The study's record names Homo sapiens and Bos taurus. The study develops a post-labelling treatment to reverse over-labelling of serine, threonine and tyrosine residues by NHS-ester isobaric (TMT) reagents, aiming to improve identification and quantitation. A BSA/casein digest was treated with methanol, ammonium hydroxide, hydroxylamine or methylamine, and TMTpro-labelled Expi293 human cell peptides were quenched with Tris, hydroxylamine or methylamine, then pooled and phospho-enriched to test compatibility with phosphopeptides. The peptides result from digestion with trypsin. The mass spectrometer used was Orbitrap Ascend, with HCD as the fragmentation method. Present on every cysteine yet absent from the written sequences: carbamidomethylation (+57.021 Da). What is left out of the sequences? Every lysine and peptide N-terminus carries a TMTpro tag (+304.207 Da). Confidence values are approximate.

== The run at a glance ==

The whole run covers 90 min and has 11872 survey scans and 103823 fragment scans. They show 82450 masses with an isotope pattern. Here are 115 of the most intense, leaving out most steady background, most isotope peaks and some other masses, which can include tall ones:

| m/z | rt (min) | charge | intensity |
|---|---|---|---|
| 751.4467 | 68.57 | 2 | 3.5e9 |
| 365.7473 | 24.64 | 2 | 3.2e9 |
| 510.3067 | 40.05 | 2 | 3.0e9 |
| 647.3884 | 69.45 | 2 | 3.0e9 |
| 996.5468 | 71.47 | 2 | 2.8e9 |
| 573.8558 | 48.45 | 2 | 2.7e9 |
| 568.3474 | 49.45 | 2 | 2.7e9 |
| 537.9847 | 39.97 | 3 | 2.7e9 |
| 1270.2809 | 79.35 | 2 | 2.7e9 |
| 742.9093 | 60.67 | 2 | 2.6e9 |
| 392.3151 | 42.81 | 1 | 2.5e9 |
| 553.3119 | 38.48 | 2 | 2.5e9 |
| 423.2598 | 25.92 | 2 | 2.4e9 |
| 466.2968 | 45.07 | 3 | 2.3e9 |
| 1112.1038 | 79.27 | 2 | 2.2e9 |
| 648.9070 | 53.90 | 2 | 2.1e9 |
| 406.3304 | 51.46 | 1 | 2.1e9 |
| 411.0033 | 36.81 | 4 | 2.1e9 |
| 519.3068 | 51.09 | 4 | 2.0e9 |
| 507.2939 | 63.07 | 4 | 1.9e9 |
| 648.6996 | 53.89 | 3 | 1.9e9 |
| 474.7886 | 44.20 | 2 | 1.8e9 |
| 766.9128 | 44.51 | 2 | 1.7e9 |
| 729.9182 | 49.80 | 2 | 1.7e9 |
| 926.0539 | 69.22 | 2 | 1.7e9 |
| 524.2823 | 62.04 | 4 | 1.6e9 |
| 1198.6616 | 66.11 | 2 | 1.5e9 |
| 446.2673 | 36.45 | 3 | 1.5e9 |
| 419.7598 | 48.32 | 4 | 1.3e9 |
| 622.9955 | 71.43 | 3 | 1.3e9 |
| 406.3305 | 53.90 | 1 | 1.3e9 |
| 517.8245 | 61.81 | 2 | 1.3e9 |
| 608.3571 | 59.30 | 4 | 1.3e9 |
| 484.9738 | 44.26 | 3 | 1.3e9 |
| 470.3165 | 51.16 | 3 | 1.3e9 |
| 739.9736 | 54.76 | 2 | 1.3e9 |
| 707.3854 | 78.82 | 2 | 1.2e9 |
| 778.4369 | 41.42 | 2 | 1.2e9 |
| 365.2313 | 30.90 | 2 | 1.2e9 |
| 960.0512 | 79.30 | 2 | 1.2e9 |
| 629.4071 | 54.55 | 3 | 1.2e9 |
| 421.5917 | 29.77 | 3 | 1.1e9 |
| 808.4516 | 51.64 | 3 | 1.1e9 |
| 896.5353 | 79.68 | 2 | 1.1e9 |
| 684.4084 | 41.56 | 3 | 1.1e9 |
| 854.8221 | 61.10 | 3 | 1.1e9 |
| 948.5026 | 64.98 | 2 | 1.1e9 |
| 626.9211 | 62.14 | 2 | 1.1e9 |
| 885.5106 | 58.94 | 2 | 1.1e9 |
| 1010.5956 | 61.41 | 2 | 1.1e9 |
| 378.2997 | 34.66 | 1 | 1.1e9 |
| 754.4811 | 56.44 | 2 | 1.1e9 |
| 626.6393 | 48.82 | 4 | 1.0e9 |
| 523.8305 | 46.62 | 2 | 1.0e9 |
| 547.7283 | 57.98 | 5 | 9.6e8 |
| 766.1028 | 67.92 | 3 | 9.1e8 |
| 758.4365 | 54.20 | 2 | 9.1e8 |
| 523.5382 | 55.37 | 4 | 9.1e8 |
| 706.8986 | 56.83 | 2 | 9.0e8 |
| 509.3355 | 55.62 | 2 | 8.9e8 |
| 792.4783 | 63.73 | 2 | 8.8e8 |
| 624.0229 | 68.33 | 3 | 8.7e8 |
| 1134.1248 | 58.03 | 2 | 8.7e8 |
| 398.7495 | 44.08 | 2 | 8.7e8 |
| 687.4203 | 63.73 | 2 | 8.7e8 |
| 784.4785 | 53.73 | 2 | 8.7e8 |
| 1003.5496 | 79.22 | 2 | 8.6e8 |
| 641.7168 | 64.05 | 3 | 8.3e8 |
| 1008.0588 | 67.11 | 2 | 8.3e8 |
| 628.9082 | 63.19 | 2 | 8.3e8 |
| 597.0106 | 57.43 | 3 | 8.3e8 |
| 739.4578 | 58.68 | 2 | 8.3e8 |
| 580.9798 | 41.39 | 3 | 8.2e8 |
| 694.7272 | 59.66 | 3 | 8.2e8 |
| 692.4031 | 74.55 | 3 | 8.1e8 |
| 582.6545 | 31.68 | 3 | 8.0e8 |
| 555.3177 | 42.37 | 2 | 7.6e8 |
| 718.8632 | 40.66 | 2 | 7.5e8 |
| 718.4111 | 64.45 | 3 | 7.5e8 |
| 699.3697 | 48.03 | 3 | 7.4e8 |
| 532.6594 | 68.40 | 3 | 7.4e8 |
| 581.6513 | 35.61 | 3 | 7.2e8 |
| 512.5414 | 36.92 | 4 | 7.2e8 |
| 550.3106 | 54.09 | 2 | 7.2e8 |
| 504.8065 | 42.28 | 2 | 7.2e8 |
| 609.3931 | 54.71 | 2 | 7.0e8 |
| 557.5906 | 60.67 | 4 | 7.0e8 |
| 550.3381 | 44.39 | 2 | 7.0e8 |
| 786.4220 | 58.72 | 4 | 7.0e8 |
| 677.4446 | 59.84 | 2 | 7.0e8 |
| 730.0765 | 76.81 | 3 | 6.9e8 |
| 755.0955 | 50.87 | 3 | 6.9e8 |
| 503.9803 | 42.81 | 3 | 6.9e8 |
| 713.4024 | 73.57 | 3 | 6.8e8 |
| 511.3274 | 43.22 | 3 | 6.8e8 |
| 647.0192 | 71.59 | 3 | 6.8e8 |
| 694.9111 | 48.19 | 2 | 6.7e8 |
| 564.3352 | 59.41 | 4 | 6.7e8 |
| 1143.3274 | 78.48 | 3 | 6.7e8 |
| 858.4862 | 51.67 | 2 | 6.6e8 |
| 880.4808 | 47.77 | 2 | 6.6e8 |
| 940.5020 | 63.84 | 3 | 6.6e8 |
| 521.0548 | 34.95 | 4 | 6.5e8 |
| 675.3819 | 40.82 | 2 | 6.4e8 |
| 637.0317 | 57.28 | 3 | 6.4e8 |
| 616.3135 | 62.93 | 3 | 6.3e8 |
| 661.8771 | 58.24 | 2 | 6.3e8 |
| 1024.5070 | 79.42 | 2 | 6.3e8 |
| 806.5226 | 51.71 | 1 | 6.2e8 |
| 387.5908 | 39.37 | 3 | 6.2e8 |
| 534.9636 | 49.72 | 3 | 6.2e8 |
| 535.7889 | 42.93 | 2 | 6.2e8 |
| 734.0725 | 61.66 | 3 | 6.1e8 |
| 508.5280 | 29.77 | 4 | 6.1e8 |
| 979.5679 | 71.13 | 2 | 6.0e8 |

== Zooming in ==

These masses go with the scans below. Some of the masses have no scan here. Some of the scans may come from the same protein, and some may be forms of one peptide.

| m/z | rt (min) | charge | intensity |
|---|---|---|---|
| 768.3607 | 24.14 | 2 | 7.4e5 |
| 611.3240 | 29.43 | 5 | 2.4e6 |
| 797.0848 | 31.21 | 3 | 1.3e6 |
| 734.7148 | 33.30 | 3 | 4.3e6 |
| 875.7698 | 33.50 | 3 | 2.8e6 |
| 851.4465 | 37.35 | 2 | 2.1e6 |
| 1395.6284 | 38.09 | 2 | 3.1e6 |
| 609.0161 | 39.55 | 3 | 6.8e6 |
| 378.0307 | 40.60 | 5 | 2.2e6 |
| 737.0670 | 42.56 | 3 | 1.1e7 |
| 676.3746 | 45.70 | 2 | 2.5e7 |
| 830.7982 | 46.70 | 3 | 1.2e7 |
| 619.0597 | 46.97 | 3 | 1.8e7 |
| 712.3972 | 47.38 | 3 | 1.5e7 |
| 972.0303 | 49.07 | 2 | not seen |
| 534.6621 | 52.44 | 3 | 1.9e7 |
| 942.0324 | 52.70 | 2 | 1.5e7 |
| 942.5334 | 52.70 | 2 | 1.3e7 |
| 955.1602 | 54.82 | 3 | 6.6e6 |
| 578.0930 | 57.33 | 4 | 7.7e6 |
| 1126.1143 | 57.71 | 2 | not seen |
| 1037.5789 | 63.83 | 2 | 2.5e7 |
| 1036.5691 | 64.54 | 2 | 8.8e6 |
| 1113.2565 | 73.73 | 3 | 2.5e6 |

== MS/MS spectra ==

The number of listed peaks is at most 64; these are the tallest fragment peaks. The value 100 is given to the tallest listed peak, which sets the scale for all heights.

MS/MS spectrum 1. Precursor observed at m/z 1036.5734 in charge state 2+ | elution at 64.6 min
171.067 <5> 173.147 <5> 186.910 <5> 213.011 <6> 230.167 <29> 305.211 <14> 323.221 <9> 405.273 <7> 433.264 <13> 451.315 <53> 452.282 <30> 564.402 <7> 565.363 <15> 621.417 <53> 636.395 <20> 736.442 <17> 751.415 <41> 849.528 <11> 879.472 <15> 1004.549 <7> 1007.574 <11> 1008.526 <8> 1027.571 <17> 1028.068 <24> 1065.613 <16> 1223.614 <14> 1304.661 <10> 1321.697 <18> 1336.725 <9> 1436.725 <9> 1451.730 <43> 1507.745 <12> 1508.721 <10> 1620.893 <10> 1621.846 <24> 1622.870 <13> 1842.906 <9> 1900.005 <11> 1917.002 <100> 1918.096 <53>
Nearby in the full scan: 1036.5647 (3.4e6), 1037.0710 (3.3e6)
Assigned peaks:
m/z 305.211: cleaved tag
m/z 451.315: y1+
m/z 452.282: b1+
m/z 564.402: y2+
m/z 565.363: b2+
m/z 621.417: y3+
m/z 636.395: b3+
m/z 736.442: y4+
m/z 849.528: y5+
m/z 1027.571: p-H2O++
m/z 1028.068: p-NH3++
m/z 1065.613: y7+
m/z 1223.614: b8+
m/z 1336.725: b9+
m/z 1451.730: b10+
m/z 1620.893: y12+
m/z 1621.846: b12+
Candidate peptides:
1) FLADQQSEIDGLK	99%
Protein: Nucleoprotein TPR (TPR, P12270)

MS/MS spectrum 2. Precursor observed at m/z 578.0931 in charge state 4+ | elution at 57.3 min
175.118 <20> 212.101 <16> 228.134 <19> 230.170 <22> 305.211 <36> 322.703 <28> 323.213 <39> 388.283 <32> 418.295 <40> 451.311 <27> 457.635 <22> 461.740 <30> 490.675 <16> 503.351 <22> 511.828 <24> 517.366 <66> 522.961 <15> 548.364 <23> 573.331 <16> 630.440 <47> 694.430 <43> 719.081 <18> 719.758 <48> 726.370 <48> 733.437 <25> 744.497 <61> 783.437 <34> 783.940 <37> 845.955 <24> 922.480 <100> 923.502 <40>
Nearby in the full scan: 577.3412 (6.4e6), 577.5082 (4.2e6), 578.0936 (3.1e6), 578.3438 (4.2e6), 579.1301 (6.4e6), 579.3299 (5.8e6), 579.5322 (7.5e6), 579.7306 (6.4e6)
Assigned peaks:
m/z 175.118: y1+
m/z 212.101: int(NP)
m/z 228.134: int(LN)
m/z 305.211: cleaved tag
m/z 418.295: b1+
m/z 461.740: y7++
m/z 517.366: b2+
m/z 630.440: b3+
m/z 726.370: y5+
m/z 744.497: b4+
m/z 783.437: y10++
m/z 783.940: y10++ isotope
m/z 922.480: y7+
Candidate peptides:
1) IVLNPNKPVVEWHR	99%
Protein: ADP-dependent glucokinase (ADPGK, Q9BRR6)

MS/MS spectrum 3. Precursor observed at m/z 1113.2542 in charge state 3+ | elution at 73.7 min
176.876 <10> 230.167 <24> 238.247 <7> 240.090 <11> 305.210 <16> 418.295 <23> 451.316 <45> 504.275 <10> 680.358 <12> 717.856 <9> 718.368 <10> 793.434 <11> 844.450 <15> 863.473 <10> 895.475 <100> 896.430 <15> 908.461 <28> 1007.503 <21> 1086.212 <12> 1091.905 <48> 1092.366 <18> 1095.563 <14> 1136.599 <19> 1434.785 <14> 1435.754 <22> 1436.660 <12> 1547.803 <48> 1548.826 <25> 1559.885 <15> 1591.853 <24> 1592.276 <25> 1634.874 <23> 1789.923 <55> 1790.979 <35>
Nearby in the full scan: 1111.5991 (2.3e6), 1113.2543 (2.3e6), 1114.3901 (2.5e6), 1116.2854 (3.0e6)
Assigned peaks: -
Candidate peptides: unknown

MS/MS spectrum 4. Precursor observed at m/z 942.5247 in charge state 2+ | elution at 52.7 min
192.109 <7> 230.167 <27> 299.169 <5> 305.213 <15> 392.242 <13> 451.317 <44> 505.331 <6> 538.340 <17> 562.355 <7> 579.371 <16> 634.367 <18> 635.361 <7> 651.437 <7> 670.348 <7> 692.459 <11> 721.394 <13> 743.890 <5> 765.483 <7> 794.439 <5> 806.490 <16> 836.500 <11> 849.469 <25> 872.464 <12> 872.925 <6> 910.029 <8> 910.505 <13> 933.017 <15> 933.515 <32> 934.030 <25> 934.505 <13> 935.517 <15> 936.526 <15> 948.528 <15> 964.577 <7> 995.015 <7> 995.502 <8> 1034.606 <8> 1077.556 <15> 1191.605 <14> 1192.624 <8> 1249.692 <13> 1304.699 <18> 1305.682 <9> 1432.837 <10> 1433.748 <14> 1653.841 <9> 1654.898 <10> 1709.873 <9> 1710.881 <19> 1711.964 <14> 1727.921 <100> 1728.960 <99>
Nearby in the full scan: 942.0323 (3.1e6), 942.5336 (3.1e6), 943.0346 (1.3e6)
Assigned peaks:
m/z 305.213: cleaved tag
m/z 392.242: b1+
m/z 451.317: y1+
m/z 505.331: b2+
m/z 562.355: y2-NH3+
m/z 579.371: y2+
m/z 634.367: b3+
m/z 692.459: y3+
m/z 721.394: b4+
m/z 806.490: y4+
m/z 849.469: b5+
m/z 933.017: p-H2O++
m/z 933.515: p-NH3++
m/z 948.528: b6+
m/z 1034.606: y6+
m/z 1077.556: b7+
m/z 1191.605: b8+
m/z 1249.692: y8+
m/z 1304.699: b9+
Candidate peptides:
1) SLESQVENLQK at M+1	90%
Protein: Nucleoprotein TPR (TPR, P12270)

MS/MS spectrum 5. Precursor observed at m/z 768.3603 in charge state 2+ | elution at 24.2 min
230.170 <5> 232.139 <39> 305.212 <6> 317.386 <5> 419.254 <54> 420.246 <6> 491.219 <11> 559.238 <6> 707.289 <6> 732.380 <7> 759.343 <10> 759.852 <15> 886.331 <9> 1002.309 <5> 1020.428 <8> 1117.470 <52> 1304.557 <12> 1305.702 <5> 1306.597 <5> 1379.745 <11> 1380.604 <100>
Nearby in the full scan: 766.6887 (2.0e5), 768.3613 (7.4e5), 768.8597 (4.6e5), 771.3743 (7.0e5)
Assigned peaks:
m/z 232.139: y2+
m/z 305.212: cleaved tag
m/z 419.254: b1+
m/z 491.219: y5+
m/z 559.238: y11++
m/z 707.289: y7+
m/z 759.852: p-NH3++
m/z 1020.428: y10+
m/z 1117.470: y11+
Candidate peptides:
1) NPPSESEGSDGR	90%
Protein: Phosphatidylinositol 5-phosphate 4-kinase type-2 gamma (PIP4K2C, Q8TBX8)

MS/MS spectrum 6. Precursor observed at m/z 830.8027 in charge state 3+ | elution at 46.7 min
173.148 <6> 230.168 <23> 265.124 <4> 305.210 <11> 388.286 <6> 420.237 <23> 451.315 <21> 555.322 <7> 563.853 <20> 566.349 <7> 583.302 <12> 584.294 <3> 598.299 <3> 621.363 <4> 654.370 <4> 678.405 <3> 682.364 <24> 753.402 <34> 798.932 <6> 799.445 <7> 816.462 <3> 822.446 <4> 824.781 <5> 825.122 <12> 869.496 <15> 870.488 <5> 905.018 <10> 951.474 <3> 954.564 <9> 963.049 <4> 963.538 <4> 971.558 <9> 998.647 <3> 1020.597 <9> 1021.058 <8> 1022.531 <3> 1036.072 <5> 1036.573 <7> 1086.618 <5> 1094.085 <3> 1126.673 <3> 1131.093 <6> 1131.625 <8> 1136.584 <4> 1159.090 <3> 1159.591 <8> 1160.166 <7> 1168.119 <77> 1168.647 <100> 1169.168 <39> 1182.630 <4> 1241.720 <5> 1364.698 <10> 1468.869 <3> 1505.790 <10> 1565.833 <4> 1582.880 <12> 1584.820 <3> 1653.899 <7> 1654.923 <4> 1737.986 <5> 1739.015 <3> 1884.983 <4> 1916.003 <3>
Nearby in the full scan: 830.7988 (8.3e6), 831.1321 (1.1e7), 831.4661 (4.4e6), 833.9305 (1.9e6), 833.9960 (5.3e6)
Assigned peaks:
m/z 305.210: cleaved tag
m/z 420.237: b1+
m/z 451.315: y1+
m/z 563.853: y4++
m/z 566.349: y2+
m/z 583.302: b2+
m/z 621.363: y5++
m/z 654.370: a3+
m/z 682.364: b3+
m/z 753.402: b4+
m/z 824.781: p-H2O+++
m/z 825.122: p-NH3+++
m/z 869.496: y10++
m/z 905.018: y11++
m/z 954.564: y12++
m/z 963.049: b12++
m/z 998.647: y3+
m/z 1022.531: b7+
m/z 1036.072: y13++
m/z 1036.573: y13++ isotope
m/z 1136.584: b8+
m/z 1241.720: y5+
m/z 1364.698: b10+
m/z 1468.869: y7+
m/z 1737.986: y10+
Candidate peptides:
1) DYVAPTANLDQKDK	99%
Protein: Staphylococcal nuclease domain-containing protein 1 (SND1, Q7KZF4)

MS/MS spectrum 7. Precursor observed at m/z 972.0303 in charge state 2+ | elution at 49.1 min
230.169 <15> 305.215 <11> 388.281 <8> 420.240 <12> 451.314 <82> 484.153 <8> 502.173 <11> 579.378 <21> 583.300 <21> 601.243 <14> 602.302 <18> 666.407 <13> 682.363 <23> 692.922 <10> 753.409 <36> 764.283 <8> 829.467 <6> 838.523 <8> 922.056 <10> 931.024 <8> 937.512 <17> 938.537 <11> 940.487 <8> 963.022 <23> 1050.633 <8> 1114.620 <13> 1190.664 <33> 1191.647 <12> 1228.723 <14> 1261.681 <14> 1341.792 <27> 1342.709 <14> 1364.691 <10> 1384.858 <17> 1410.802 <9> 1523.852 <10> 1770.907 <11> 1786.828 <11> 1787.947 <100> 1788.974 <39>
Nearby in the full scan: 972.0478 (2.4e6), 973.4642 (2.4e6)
Relative to scan 6, this peptide measures about 547.34 Da lighter. The peaks in common include that scan's b1+, b2+, b3+, b4+, b10+ and y1+. Shifted by that mass: scan 6's y10+ to 1190.664 (y8+ here).
Assigned peaks:
m/z 305.215: cleaved tag
m/z 420.240: b1+
m/z 451.314: y1+
m/z 579.378: y2+
m/z 583.300: b2+
m/z 682.363: b3+
m/z 753.409: b4+
m/z 963.022: p-H2O++
m/z 1190.664: y8+
m/z 1364.691: b10+
m/z 1523.852: y11+
Candidate peptides:
1) DYVAPTANLDQK	99%
Protein: Staphylococcal nuclease domain-containing protein 1 (SND1, Q7KZF4)

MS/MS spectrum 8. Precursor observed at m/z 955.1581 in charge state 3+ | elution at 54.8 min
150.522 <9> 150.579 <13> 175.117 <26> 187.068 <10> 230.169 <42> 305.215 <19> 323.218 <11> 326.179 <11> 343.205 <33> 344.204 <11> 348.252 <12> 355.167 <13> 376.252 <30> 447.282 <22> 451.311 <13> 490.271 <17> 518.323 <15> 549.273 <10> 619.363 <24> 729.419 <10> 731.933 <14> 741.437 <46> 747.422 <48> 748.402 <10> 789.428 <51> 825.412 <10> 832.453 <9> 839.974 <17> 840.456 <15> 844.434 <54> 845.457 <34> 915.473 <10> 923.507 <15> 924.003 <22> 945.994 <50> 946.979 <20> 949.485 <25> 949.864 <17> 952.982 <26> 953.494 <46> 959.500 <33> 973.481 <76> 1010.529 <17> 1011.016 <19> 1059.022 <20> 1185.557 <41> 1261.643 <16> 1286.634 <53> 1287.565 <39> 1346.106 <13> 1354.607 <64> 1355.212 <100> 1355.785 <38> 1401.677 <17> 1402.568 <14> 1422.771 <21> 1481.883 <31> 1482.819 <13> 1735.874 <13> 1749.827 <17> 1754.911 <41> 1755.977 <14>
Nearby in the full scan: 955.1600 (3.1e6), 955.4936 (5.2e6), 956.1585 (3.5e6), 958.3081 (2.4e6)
Assigned peaks:
m/z 175.117: y1+
m/z 187.068: int(DA)
m/z 326.179: y3-NH3+
m/z 343.205: y3+
m/z 348.252: a1+
m/z 376.252: b1+
m/z 447.282: b2+
m/z 490.271: y4+
m/z 518.323: b3+
m/z 619.363: b4+
m/z 729.419: b5-H2O+
m/z 731.933: b9++
m/z 747.422: b5+
m/z 789.428: b10++
m/z 844.434: y7+
m/z 945.994: b13++
m/z 949.485: p-NH3+++
m/z 952.982: y14++
m/z 959.500: b7+
m/z 973.481: y8+
m/z 1010.529: b14++
m/z 1059.022: y16++
m/z 1185.557: y10+
Candidate peptides:
1) AAATQPDAKDTPDEPWAFPAR	99%
Protein: Staphylococcal nuclease domain-containing protein 1 (SND1, Q7KZF4)

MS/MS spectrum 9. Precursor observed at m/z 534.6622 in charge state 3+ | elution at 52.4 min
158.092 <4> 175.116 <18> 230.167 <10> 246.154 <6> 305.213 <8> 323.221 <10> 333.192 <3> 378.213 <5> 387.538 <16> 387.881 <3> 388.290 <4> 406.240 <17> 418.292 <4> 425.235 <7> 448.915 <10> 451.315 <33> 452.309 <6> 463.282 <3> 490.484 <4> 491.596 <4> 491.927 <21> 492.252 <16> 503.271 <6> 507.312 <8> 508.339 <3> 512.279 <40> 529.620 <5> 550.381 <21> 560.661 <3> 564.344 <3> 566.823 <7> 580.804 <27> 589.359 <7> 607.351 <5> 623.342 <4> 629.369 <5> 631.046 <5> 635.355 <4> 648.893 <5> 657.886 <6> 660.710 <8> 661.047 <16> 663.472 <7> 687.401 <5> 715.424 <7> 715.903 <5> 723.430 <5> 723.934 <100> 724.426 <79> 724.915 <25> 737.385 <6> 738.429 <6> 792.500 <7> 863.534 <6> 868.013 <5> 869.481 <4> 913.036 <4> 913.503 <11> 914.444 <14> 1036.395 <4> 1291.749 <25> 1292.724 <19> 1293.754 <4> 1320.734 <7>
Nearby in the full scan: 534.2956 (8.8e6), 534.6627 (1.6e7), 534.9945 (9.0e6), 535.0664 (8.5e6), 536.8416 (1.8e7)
Assigned peaks: -
Candidate peptides: unknown

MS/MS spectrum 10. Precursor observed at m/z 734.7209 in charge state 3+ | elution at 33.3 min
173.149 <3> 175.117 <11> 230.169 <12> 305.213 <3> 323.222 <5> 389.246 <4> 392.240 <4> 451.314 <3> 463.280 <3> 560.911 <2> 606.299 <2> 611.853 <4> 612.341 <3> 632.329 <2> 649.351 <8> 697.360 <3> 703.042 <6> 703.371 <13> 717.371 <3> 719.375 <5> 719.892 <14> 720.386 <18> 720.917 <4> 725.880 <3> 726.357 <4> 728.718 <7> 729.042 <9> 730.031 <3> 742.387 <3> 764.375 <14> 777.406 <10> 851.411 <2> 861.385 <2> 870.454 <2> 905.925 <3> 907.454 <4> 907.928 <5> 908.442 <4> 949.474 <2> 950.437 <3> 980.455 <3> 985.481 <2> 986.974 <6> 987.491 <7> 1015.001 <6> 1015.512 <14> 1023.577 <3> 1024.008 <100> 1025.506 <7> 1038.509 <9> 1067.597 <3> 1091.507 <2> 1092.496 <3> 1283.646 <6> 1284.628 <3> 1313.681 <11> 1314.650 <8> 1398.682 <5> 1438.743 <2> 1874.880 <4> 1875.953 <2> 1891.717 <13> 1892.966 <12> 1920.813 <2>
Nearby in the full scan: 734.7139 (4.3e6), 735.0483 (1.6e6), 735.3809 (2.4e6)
Assigned peaks:
m/z 175.117: y1+
m/z 305.213: cleaved tag
m/z 389.246: y3+
m/z 392.240: b1+
m/z 463.280: b2+
m/z 611.853: y8++
m/z 632.329: y5+
m/z 649.351: b4+
m/z 719.375: y6+
m/z 719.892: y10++
m/z 728.718: p-H2O+++
m/z 729.042: p-NH3+++
m/z 742.387: b9++
m/z 764.375: b5+
m/z 777.406: y11++
m/z 851.411: b6+
m/z 870.454: y13++
m/z 907.454: b12++
m/z 980.455: b7+
Candidate peptides:
1) SAADDSEAKSNELTR	90%
Protein: Nucleoprotein TPR (TPR, P12270)

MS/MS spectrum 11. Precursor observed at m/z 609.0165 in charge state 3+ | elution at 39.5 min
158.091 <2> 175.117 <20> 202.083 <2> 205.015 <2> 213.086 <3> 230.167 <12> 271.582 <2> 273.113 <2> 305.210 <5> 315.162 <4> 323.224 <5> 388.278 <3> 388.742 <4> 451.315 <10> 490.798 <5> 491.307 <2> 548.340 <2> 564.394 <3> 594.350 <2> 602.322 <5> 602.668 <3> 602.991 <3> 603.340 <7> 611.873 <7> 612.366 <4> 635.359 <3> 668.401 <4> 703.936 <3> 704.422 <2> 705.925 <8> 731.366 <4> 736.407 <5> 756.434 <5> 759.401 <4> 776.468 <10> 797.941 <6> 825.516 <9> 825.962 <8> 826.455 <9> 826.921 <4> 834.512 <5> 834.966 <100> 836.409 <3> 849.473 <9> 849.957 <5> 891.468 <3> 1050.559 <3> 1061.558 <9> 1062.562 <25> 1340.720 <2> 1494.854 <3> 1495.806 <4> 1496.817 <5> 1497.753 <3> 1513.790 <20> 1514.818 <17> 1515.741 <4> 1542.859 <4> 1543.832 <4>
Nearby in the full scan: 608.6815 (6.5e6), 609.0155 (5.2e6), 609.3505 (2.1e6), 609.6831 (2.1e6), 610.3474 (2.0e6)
Assigned peaks:
m/z 158.091: y1-NH3+
m/z 175.117: y1+
m/z 273.113: y2-NH3+
m/z 305.210: cleaved tag
m/z 490.798: b3++
m/z 602.322: y5+
m/z 602.668: p-H2O+++
m/z 603.340: b5-NH3++
m/z 611.873: b5++
m/z 668.401: b6++
m/z 703.936: b7++
m/z 731.366: y6+
m/z 826.455: y7-H2O+
m/z 834.512: b2-NH3+
Candidate peptides:
1) NKELEIAQDR at M+1	85%
Protein: Nucleoprotein TPR (TPR, P12270)

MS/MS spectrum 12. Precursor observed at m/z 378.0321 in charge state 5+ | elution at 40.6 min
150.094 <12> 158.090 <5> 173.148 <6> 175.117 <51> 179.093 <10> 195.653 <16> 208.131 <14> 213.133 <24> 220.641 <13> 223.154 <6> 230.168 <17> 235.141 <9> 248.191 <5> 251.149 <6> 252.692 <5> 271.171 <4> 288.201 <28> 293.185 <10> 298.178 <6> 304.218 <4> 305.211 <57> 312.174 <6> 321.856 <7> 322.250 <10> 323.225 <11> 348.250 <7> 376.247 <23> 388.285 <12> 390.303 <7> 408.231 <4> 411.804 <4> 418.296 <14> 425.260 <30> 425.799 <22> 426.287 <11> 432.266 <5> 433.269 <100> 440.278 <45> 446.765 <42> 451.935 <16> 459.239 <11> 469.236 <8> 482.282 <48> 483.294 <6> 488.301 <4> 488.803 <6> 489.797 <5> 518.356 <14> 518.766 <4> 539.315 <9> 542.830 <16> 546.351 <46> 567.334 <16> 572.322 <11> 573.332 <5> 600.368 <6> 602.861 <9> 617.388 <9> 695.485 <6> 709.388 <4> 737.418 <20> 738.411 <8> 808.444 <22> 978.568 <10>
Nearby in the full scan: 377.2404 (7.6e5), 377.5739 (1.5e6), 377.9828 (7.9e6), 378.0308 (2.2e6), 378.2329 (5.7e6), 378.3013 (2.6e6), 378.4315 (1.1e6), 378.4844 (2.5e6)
Assigned peaks:
m/z 158.090: y1-NH3+
m/z 175.117: y1+
m/z 305.211: cleaved tag
m/z 312.174: y2+
m/z 390.303: a1+
m/z 418.296: b1+
m/z 425.799: b2++
m/z 459.239: y3+
m/z 469.236: y7++
m/z 518.766: y8++
m/z 572.322: y4+
m/z 709.388: y5+
Candidate peptides:
1) IKVNNHLFHR	90%
Protein: Phosphatidylinositol 5-phosphate 4-kinase type-2 gamma (PIP4K2C, Q8TBX8)

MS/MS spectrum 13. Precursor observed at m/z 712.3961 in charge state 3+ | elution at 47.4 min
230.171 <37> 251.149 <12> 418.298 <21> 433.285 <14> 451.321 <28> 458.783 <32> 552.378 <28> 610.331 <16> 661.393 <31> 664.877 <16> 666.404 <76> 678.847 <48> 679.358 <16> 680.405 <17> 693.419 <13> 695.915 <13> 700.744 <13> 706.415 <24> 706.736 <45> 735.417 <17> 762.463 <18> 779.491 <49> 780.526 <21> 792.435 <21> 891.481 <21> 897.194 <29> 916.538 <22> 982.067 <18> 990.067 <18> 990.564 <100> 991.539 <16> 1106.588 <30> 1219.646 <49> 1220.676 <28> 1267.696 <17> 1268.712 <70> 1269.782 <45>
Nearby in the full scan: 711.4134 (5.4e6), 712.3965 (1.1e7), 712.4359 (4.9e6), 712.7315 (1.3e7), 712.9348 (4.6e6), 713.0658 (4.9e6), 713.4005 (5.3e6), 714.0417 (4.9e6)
Assigned peaks:
m/z 251.149: int(LH)
m/z 451.321: y1+
m/z 458.783: y5++
m/z 552.378: y2+
m/z 661.393: b3+
m/z 666.404: y3+
m/z 678.847: b9++
m/z 706.736: p-NH3+++
m/z 762.463: y4-NH3+
m/z 779.491: y4+
m/z 792.435: b11++
m/z 891.481: b5+
m/z 916.538: y5+
m/z 1219.646: b8+
Candidate peptides:
1) QLDTETNLHLNTK	98%
Protein: Nucleoprotein TPR (TPR, P12270)

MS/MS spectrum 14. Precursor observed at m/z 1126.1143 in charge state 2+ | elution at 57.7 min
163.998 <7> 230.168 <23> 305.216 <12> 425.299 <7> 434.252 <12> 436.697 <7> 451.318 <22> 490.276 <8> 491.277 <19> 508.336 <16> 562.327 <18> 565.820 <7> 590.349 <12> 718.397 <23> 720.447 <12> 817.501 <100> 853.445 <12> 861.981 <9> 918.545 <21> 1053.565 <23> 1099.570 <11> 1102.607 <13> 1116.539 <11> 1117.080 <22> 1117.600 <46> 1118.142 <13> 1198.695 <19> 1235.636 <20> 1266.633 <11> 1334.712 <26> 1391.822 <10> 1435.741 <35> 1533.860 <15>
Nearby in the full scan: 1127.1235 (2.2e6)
Assigned peaks:
m/z 434.252: b1+
m/z 451.318: y1+
m/z 491.277: b2+
m/z 508.336: y2+
m/z 590.349: b3+
m/z 718.397: b4+
m/z 853.445: y5+
m/z 1053.565: y7+
m/z 1117.600: p-NH3++
m/z 1198.695: b9+
m/z 1533.860: y12+
Candidate peptides:
1) EGVQGPLNVSLSEEGK	99%
Protein: Nucleoprotein TPR (TPR, P12270)
Likely also present: ADAASSLTVDVTPPTAK, 2+, precursor 1126.62. Ions: y4+ 720.447, y5+ 817.501, b10+ 1235.636, b12+ 1435.741

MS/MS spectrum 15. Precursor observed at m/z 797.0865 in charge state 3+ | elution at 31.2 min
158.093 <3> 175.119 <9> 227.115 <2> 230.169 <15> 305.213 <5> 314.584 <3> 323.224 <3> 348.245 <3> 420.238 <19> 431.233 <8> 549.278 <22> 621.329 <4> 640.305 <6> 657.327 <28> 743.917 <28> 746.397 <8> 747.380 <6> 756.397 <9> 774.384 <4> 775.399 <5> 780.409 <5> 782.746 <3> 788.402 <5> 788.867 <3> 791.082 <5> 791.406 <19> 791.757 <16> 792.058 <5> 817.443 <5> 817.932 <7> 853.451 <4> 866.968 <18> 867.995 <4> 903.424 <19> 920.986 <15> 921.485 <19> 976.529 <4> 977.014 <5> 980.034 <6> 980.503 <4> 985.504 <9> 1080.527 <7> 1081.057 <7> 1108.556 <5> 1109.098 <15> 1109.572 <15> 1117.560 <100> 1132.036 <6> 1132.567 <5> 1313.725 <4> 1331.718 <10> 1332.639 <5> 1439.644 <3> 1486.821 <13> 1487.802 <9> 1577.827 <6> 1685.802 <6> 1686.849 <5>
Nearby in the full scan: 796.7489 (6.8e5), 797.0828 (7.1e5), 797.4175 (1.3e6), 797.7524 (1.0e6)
Assigned peaks:
m/z 158.093: y1-NH3+
m/z 175.119: y1+
m/z 305.213: cleaved tag
m/z 420.238: b1+
m/z 431.233: y3+
m/z 549.278: b2+
m/z 640.305: y5-NH3+
m/z 657.327: y5+
m/z 743.917: y10++
m/z 746.397: a4+
m/z 756.397: y6+
m/z 774.384: b4+
m/z 791.082: p-H2O+++
m/z 791.406: p-NH3+++
m/z 817.443: b9++
m/z 866.968: b10++
m/z 903.424: b5+
m/z 920.986: y13++
m/z 921.485: y13++ isotope
m/z 976.529: y14-H2O++
m/z 977.014: y14-NH3++
m/z 980.034: b12++
m/z 985.504: y14++
m/z 1486.821: y10+
Candidate peptides:
1) DEPQEPSNKVPEQQR	99%
Protein: Nucleoprotein TPR (TPR, P12270)

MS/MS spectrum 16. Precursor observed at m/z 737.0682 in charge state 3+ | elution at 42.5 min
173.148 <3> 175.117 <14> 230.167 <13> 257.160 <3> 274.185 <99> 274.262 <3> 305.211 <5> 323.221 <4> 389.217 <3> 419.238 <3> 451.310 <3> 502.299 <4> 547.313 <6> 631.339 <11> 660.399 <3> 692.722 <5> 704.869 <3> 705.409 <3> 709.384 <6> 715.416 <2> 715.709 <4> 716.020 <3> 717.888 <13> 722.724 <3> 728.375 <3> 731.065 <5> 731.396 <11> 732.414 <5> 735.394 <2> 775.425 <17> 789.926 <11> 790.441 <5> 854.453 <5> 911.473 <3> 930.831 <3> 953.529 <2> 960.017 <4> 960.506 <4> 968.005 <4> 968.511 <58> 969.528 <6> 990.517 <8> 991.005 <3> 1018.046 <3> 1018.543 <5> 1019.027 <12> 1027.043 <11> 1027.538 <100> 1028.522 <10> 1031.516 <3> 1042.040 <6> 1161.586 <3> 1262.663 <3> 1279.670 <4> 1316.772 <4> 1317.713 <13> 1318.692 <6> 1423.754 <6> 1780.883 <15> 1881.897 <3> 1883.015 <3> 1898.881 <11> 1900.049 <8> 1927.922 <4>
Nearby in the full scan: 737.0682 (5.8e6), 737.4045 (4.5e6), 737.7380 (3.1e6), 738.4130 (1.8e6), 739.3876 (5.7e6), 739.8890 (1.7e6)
Assigned peaks:
m/z 175.117: y1+
m/z 257.160: y2-NH3+
m/z 274.185: y2+
m/z 305.211: cleaved tag
m/z 389.217: y3+
m/z 502.299: y4+
m/z 547.313: b3+
m/z 631.339: y5+
m/z 660.399: b4+
m/z 709.384: y9-NH3++
m/z 717.888: y9++
m/z 731.065: p-H2O+++
m/z 731.396: p-NH3+++
m/z 732.414: b8++
m/z 775.425: b5+
m/z 789.926: b9++
m/z 854.453: b10++
m/z 960.017: b12-NH3++
m/z 968.511: b12++
m/z 1018.046: b13++
m/z 1018.543: b13++ isotope
Candidate peptides:
1) NGALDQQKDELDVR	99%
Protein: Nucleoprotein TPR (TPR, P12270)

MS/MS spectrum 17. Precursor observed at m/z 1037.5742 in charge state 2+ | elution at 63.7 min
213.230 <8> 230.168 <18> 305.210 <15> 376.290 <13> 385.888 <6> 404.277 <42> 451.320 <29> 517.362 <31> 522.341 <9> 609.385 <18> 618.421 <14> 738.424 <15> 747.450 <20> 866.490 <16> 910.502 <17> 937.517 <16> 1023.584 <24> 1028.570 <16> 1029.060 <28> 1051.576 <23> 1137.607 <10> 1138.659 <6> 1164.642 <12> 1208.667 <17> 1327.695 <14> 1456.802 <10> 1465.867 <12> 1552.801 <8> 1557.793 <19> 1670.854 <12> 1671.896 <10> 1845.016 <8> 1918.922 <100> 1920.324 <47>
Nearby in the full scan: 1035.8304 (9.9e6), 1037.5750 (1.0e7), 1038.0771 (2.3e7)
Assigned peaks:
m/z 305.210: cleaved tag
m/z 376.290: a1+
m/z 404.277: b1+
m/z 451.320: y1+
m/z 517.362: b2+
m/z 609.385: y3+
m/z 618.421: b3+
m/z 738.424: y4+
m/z 747.450: b4+
m/z 866.490: y5+
m/z 910.502: b5+
m/z 937.517: y6+
m/z 1023.584: b6+
m/z 1028.570: p-H2O++
m/z 1029.060: p-NH3++
m/z 1051.576: y7+
m/z 1164.642: y8+
m/z 1208.667: b8+
m/z 1327.695: y9+
m/z 1552.801: b11+
m/z 1557.793: y11+
m/z 1670.854: y12+
Candidate peptides:
1) VITEYLNAQESAK	99%
Protein: Staphylococcal nuclease domain-containing protein 1 (SND1, Q7KZF4)

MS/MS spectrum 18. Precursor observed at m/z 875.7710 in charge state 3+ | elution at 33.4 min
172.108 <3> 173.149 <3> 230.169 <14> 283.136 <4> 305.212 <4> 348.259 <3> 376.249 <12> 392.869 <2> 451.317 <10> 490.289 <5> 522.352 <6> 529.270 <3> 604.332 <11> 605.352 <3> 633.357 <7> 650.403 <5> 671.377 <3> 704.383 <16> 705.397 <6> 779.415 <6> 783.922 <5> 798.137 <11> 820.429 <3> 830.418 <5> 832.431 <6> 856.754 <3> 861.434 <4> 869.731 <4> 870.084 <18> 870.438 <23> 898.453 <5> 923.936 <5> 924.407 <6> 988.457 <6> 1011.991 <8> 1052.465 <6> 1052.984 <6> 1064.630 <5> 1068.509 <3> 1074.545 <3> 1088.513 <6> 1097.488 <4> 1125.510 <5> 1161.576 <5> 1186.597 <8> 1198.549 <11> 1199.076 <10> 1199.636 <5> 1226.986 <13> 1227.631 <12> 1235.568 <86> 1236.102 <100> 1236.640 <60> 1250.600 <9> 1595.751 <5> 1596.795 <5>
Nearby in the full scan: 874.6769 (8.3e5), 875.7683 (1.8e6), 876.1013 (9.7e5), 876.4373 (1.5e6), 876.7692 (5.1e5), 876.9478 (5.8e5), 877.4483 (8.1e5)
Assigned peaks:
m/z 305.212: cleaved tag
m/z 348.259: a1+
m/z 376.249: b1+
m/z 451.317: y1+
m/z 490.289: b2+
m/z 522.352: y2+
m/z 604.332: b3+
m/z 650.403: y3+
m/z 779.415: b11++
m/z 830.418: b5+
m/z 870.084: p-NH3+++
m/z 898.453: y12++
m/z 923.936: b13++
m/z 988.457: b14++
m/z 1052.465: b15++
m/z 1068.509: y15++
Candidate peptides:
1) ANNPEQNRLSECEEQAK	90%
Protein: Staphylococcal nuclease domain-containing protein 1 (SND1, Q7KZF4)

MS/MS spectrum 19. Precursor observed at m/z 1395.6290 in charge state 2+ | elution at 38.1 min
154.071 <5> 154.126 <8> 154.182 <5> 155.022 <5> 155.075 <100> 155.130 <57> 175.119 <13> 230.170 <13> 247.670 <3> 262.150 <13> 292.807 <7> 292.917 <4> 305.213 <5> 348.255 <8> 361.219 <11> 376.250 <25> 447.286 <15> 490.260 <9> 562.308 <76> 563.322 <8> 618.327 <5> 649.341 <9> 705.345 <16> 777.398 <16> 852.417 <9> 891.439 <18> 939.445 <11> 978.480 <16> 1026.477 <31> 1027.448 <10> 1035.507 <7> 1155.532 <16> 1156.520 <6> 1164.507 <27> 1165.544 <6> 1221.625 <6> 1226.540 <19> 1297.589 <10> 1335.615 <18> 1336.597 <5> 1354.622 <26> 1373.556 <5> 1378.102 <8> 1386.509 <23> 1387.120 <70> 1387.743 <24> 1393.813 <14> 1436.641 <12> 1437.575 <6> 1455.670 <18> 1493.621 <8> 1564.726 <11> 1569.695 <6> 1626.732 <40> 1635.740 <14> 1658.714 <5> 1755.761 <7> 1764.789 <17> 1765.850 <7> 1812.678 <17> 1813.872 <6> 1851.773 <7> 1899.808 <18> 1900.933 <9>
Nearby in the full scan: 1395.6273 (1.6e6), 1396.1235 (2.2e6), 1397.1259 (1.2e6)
Assigned peaks:
m/z 175.119: y1+
m/z 262.150: y2+
m/z 305.213: cleaved tag
m/z 348.255: a1+
m/z 361.219: y3+
m/z 376.250: b1+
m/z 447.286: b2+
m/z 490.260: y4+
m/z 562.308: b3+
m/z 618.327: y5+
m/z 649.341: b4+
m/z 705.345: y6+
m/z 777.398: b5+
m/z 852.417: y7+
m/z 891.439: b6+
m/z 939.445: y8+
m/z 978.480: b7+
m/z 1026.477: y9+
m/z 1035.507: b8+
m/z 1155.532: y10+
m/z 1297.589: y12+
m/z 1335.615: b11+
m/z 1336.597: y13-H2O+
m/z 1354.622: y13+
m/z 1387.120: p-NH3++
m/z 1436.641: b12+
m/z 1455.670: y14+
m/z 1564.726: b14+
m/z 1569.695: y15+
m/z 1626.732: y16+
m/z 1635.740: b15+
m/z 1755.761: y17+
m/z 1764.789: b16+
m/z 1899.808: y19+
Candidate peptides:
1) AADSQNSGEGNTGAAESSFSQEVSR	99%
Protein: Nucleoprotein TPR (TPR, P12270)

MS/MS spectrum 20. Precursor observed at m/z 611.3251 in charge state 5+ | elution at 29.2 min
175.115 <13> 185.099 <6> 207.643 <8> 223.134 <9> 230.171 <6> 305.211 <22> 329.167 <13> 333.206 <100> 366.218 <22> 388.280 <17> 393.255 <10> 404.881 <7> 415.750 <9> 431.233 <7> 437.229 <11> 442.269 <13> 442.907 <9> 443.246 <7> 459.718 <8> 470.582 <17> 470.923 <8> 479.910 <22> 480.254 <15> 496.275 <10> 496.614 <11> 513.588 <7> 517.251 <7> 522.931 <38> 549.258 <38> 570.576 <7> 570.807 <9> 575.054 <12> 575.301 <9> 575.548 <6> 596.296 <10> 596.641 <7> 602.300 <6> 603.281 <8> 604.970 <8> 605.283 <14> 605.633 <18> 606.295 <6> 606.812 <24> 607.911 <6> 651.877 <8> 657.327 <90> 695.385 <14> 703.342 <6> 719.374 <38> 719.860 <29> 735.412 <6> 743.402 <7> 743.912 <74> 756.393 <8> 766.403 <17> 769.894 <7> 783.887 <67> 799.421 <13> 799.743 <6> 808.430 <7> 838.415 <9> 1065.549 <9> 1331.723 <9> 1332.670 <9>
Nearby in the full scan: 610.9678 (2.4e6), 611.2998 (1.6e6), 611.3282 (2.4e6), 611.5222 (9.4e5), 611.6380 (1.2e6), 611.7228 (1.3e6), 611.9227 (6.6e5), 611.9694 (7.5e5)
Relative to scan 15, this peptide measures about 663.35 Da heavier. Shared peaks include scan 15's y1+, y3+, y5+, y6+ and y10++.
Assigned peaks:
m/z 175.115: y1+
m/z 305.211: cleaved tag
m/z 329.167: y5++
m/z 404.881: b7+++
m/z 431.233: y3+
m/z 437.229: b8+++
m/z 442.269: b1+
m/z 479.910: b9+++
m/z 496.275: y10+++
m/z 496.614: y10+++ isotope
m/z 522.931: b10+++
m/z 606.812: b7++
m/z 607.911: p-NH3^5
m/z 651.877: y8++
m/z 657.327: y5+
m/z 695.385: y9++
m/z 719.374: b9++
m/z 743.912: y10++
m/z 756.393: y6+
m/z 766.403: b14+++
m/z 783.887: b10++
m/z 799.421: b15+++
m/z 808.430: y11++
Candidate peptides:
1) HLEQRDEPQEPSNKVPEQQR	99%
Protein: Nucleoprotein TPR (TPR, P12270)

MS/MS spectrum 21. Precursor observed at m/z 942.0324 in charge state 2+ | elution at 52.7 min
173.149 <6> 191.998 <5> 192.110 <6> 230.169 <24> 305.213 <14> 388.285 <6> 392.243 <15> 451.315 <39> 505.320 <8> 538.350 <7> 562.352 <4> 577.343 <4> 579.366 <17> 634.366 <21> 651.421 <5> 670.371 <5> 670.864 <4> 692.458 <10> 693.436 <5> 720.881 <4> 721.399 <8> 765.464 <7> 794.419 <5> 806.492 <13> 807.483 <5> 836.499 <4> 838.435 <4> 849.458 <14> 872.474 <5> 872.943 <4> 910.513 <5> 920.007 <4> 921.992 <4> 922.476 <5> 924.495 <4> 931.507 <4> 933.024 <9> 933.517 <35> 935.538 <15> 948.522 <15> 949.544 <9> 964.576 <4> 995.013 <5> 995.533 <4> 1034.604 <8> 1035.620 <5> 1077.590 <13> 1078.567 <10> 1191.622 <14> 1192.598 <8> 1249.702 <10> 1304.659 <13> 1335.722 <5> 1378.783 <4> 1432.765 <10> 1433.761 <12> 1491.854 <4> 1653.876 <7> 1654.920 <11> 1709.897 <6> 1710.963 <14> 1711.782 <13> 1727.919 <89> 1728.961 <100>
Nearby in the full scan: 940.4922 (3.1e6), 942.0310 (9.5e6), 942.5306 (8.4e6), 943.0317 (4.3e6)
Assigned peaks:
m/z 305.213: cleaved tag
m/z 392.243: b1+
m/z 451.315: y1+
m/z 505.320: b2+
m/z 562.352: y2-NH3+
m/z 579.366: y2+
m/z 634.366: b3+
m/z 692.458: y3+
m/z 721.399: b4+
m/z 806.492: y4+
m/z 849.458: b5+
m/z 931.507: b6-NH3+
m/z 933.024: p-H2O++
m/z 933.517: p-NH3++
m/z 935.538: y5+
m/z 948.522: b6+
m/z 1034.604: y6+
m/z 1191.622: b8+
m/z 1249.702: y8+
m/z 1432.765: b10+
m/z 1433.761: b10+ isotope
Candidate peptides:
1) SLESQVENLQK	99%
Protein: Nucleoprotein TPR (TPR, P12270)

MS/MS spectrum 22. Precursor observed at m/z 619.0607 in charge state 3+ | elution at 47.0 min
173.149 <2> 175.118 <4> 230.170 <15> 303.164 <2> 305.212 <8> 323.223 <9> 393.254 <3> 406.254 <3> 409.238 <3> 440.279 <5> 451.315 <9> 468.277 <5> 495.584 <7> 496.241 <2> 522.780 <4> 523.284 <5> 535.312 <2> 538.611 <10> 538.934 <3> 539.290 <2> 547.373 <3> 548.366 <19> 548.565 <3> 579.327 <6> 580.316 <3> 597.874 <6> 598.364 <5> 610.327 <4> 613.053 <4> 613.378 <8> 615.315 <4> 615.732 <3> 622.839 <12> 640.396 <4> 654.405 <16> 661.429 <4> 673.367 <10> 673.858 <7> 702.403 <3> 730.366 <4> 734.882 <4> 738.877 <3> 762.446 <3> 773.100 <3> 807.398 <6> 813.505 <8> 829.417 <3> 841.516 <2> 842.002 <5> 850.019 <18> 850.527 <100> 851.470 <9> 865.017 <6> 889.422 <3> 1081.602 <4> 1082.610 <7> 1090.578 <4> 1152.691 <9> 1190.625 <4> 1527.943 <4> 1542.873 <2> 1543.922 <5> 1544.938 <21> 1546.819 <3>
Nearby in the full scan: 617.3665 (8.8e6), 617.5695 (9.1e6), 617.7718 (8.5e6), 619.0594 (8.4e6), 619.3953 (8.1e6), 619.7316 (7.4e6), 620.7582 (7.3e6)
Assigned peaks:
m/z 305.212: cleaved tag
m/z 406.254: b1+
m/z 451.315: y1+
m/z 535.312: b2+
m/z 547.373: y4++
m/z 548.366: y2+
m/z 597.874: b5++
m/z 613.053: p-H2O+++
m/z 613.378: p-NH3+++
m/z 654.405: b6++
m/z 762.446: b4+
Candidate peptides:
1) TELNKLPK	99%
Protein: Nucleoprotein TPR (TPR, P12270)

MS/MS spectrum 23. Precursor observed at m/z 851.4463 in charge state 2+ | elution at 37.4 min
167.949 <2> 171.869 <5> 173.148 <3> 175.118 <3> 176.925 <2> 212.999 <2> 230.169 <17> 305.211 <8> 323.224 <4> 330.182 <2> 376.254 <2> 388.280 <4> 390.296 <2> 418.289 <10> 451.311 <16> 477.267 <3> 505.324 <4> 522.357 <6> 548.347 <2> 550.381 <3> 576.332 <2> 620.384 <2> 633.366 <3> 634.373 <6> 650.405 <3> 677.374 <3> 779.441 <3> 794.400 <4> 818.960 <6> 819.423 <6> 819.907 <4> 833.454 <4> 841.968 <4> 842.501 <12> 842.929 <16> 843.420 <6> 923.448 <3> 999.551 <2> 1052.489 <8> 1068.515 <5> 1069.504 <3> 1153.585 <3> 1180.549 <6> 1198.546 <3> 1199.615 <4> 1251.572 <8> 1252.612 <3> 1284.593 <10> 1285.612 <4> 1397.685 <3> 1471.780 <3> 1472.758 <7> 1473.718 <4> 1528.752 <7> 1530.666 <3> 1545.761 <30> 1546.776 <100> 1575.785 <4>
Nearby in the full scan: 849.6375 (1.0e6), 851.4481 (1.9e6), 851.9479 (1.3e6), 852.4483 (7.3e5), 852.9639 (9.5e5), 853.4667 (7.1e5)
Relative to scan 18, this peptide measures about 923.41 Da lighter. Recurring here: scan 18's y1+, y2+ and y3+.
Assigned peaks:
m/z 305.211: cleaved tag
m/z 390.296: a1+
m/z 418.289: b1+
m/z 451.311: y1+
m/z 505.324: b2+
m/z 522.357: y2+
m/z 634.373: b3+
m/z 650.405: y3+
m/z 779.441: y4+
m/z 794.400: b4+
m/z 842.929: p-NH3++
m/z 923.448: b5+
m/z 1052.489: b6+
m/z 1068.515: y6+
m/z 1180.549: b7+
m/z 1251.572: b8+
m/z 1284.593: y8+
Candidate peptides:
1) LSECEEQAK	99%
Protein: Staphylococcal nuclease domain-containing protein 1 (SND1, Q7KZF4)

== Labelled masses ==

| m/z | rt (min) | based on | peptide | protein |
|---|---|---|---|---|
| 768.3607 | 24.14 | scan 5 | NPPSESEGSDGR | PIP4K2C |
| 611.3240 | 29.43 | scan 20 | HLEQRDEPQEPSNKVPEQQR | TPR |
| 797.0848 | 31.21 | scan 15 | DEPQEPSNKVPEQQR | TPR |
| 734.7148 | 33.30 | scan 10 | SAADDSEAKSNELTR | TPR |
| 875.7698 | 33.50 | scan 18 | ANNPEQNRLSECEEQAK | SND1 |
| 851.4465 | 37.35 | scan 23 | LSECEEQAK | SND1 |
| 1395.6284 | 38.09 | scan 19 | AADSQNSGEGNTGAAESSFSQEVSR | TPR |
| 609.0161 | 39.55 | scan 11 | NKELEIAQDR at M+1 | TPR |
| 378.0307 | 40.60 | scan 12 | IKVNNHLFHR | PIP4K2C |
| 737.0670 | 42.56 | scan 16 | NGALDQQKDELDVR | TPR |
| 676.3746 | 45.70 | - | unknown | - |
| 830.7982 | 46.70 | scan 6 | DYVAPTANLDQKDK | SND1 |
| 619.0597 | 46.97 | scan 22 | TELNKLPK | TPR |
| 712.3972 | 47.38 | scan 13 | QLDTETNLHLNTK | TPR |
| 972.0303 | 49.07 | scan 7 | DYVAPTANLDQK | SND1 |
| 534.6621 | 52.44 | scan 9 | unknown | - |
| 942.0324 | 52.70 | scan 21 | SLESQVENLQK | TPR |
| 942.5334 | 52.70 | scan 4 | SLESQVENLQK at M+1 | TPR |
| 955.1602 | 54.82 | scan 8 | AAATQPDAKDTPDEPWAFPAR | SND1 |
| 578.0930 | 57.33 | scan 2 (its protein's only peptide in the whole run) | IVLNPNKPVVEWHR | ADPGK (rests on one peptide) |
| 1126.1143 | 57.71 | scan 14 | EGVQGPLNVSLSEEGK | TPR |
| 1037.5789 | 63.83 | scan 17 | VITEYLNAQESAK | SND1 |
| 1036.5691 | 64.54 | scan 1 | FLADQQSEIDGLK | TPR |
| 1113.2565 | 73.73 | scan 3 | unknown | - |

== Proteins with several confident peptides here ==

- Scans 1, 4, 10, 11, 13, 14, 15, 16, 19, 20, 21 and 22: 11 peptides of Nucleoprotein TPR (TPR, P12270). These scans cover residues 12-19, 28-40, 96-105, 291-305, 879-891, 1176-1191, 1492-1502, 1585-1598, 1624-1643 and 2031-2055 of its 2363 residues.
- Scans 5 and 12: 2 peptides of Phosphatidylinositol 5-phosphate 4-kinase type-2 gamma (PIP4K2C, Q8TBX8). These scans cover residues 82-91 and 129-140 of its 421 residues.
- Scans 6, 7, 8, 17, 18 and 23: 6 peptides of Staphylococcal nuclease domain-containing protein 1 (SND1, Q7KZF4). These scans cover residues 63-83, 141-157, 328-341 and 874-886 of its 910 residues.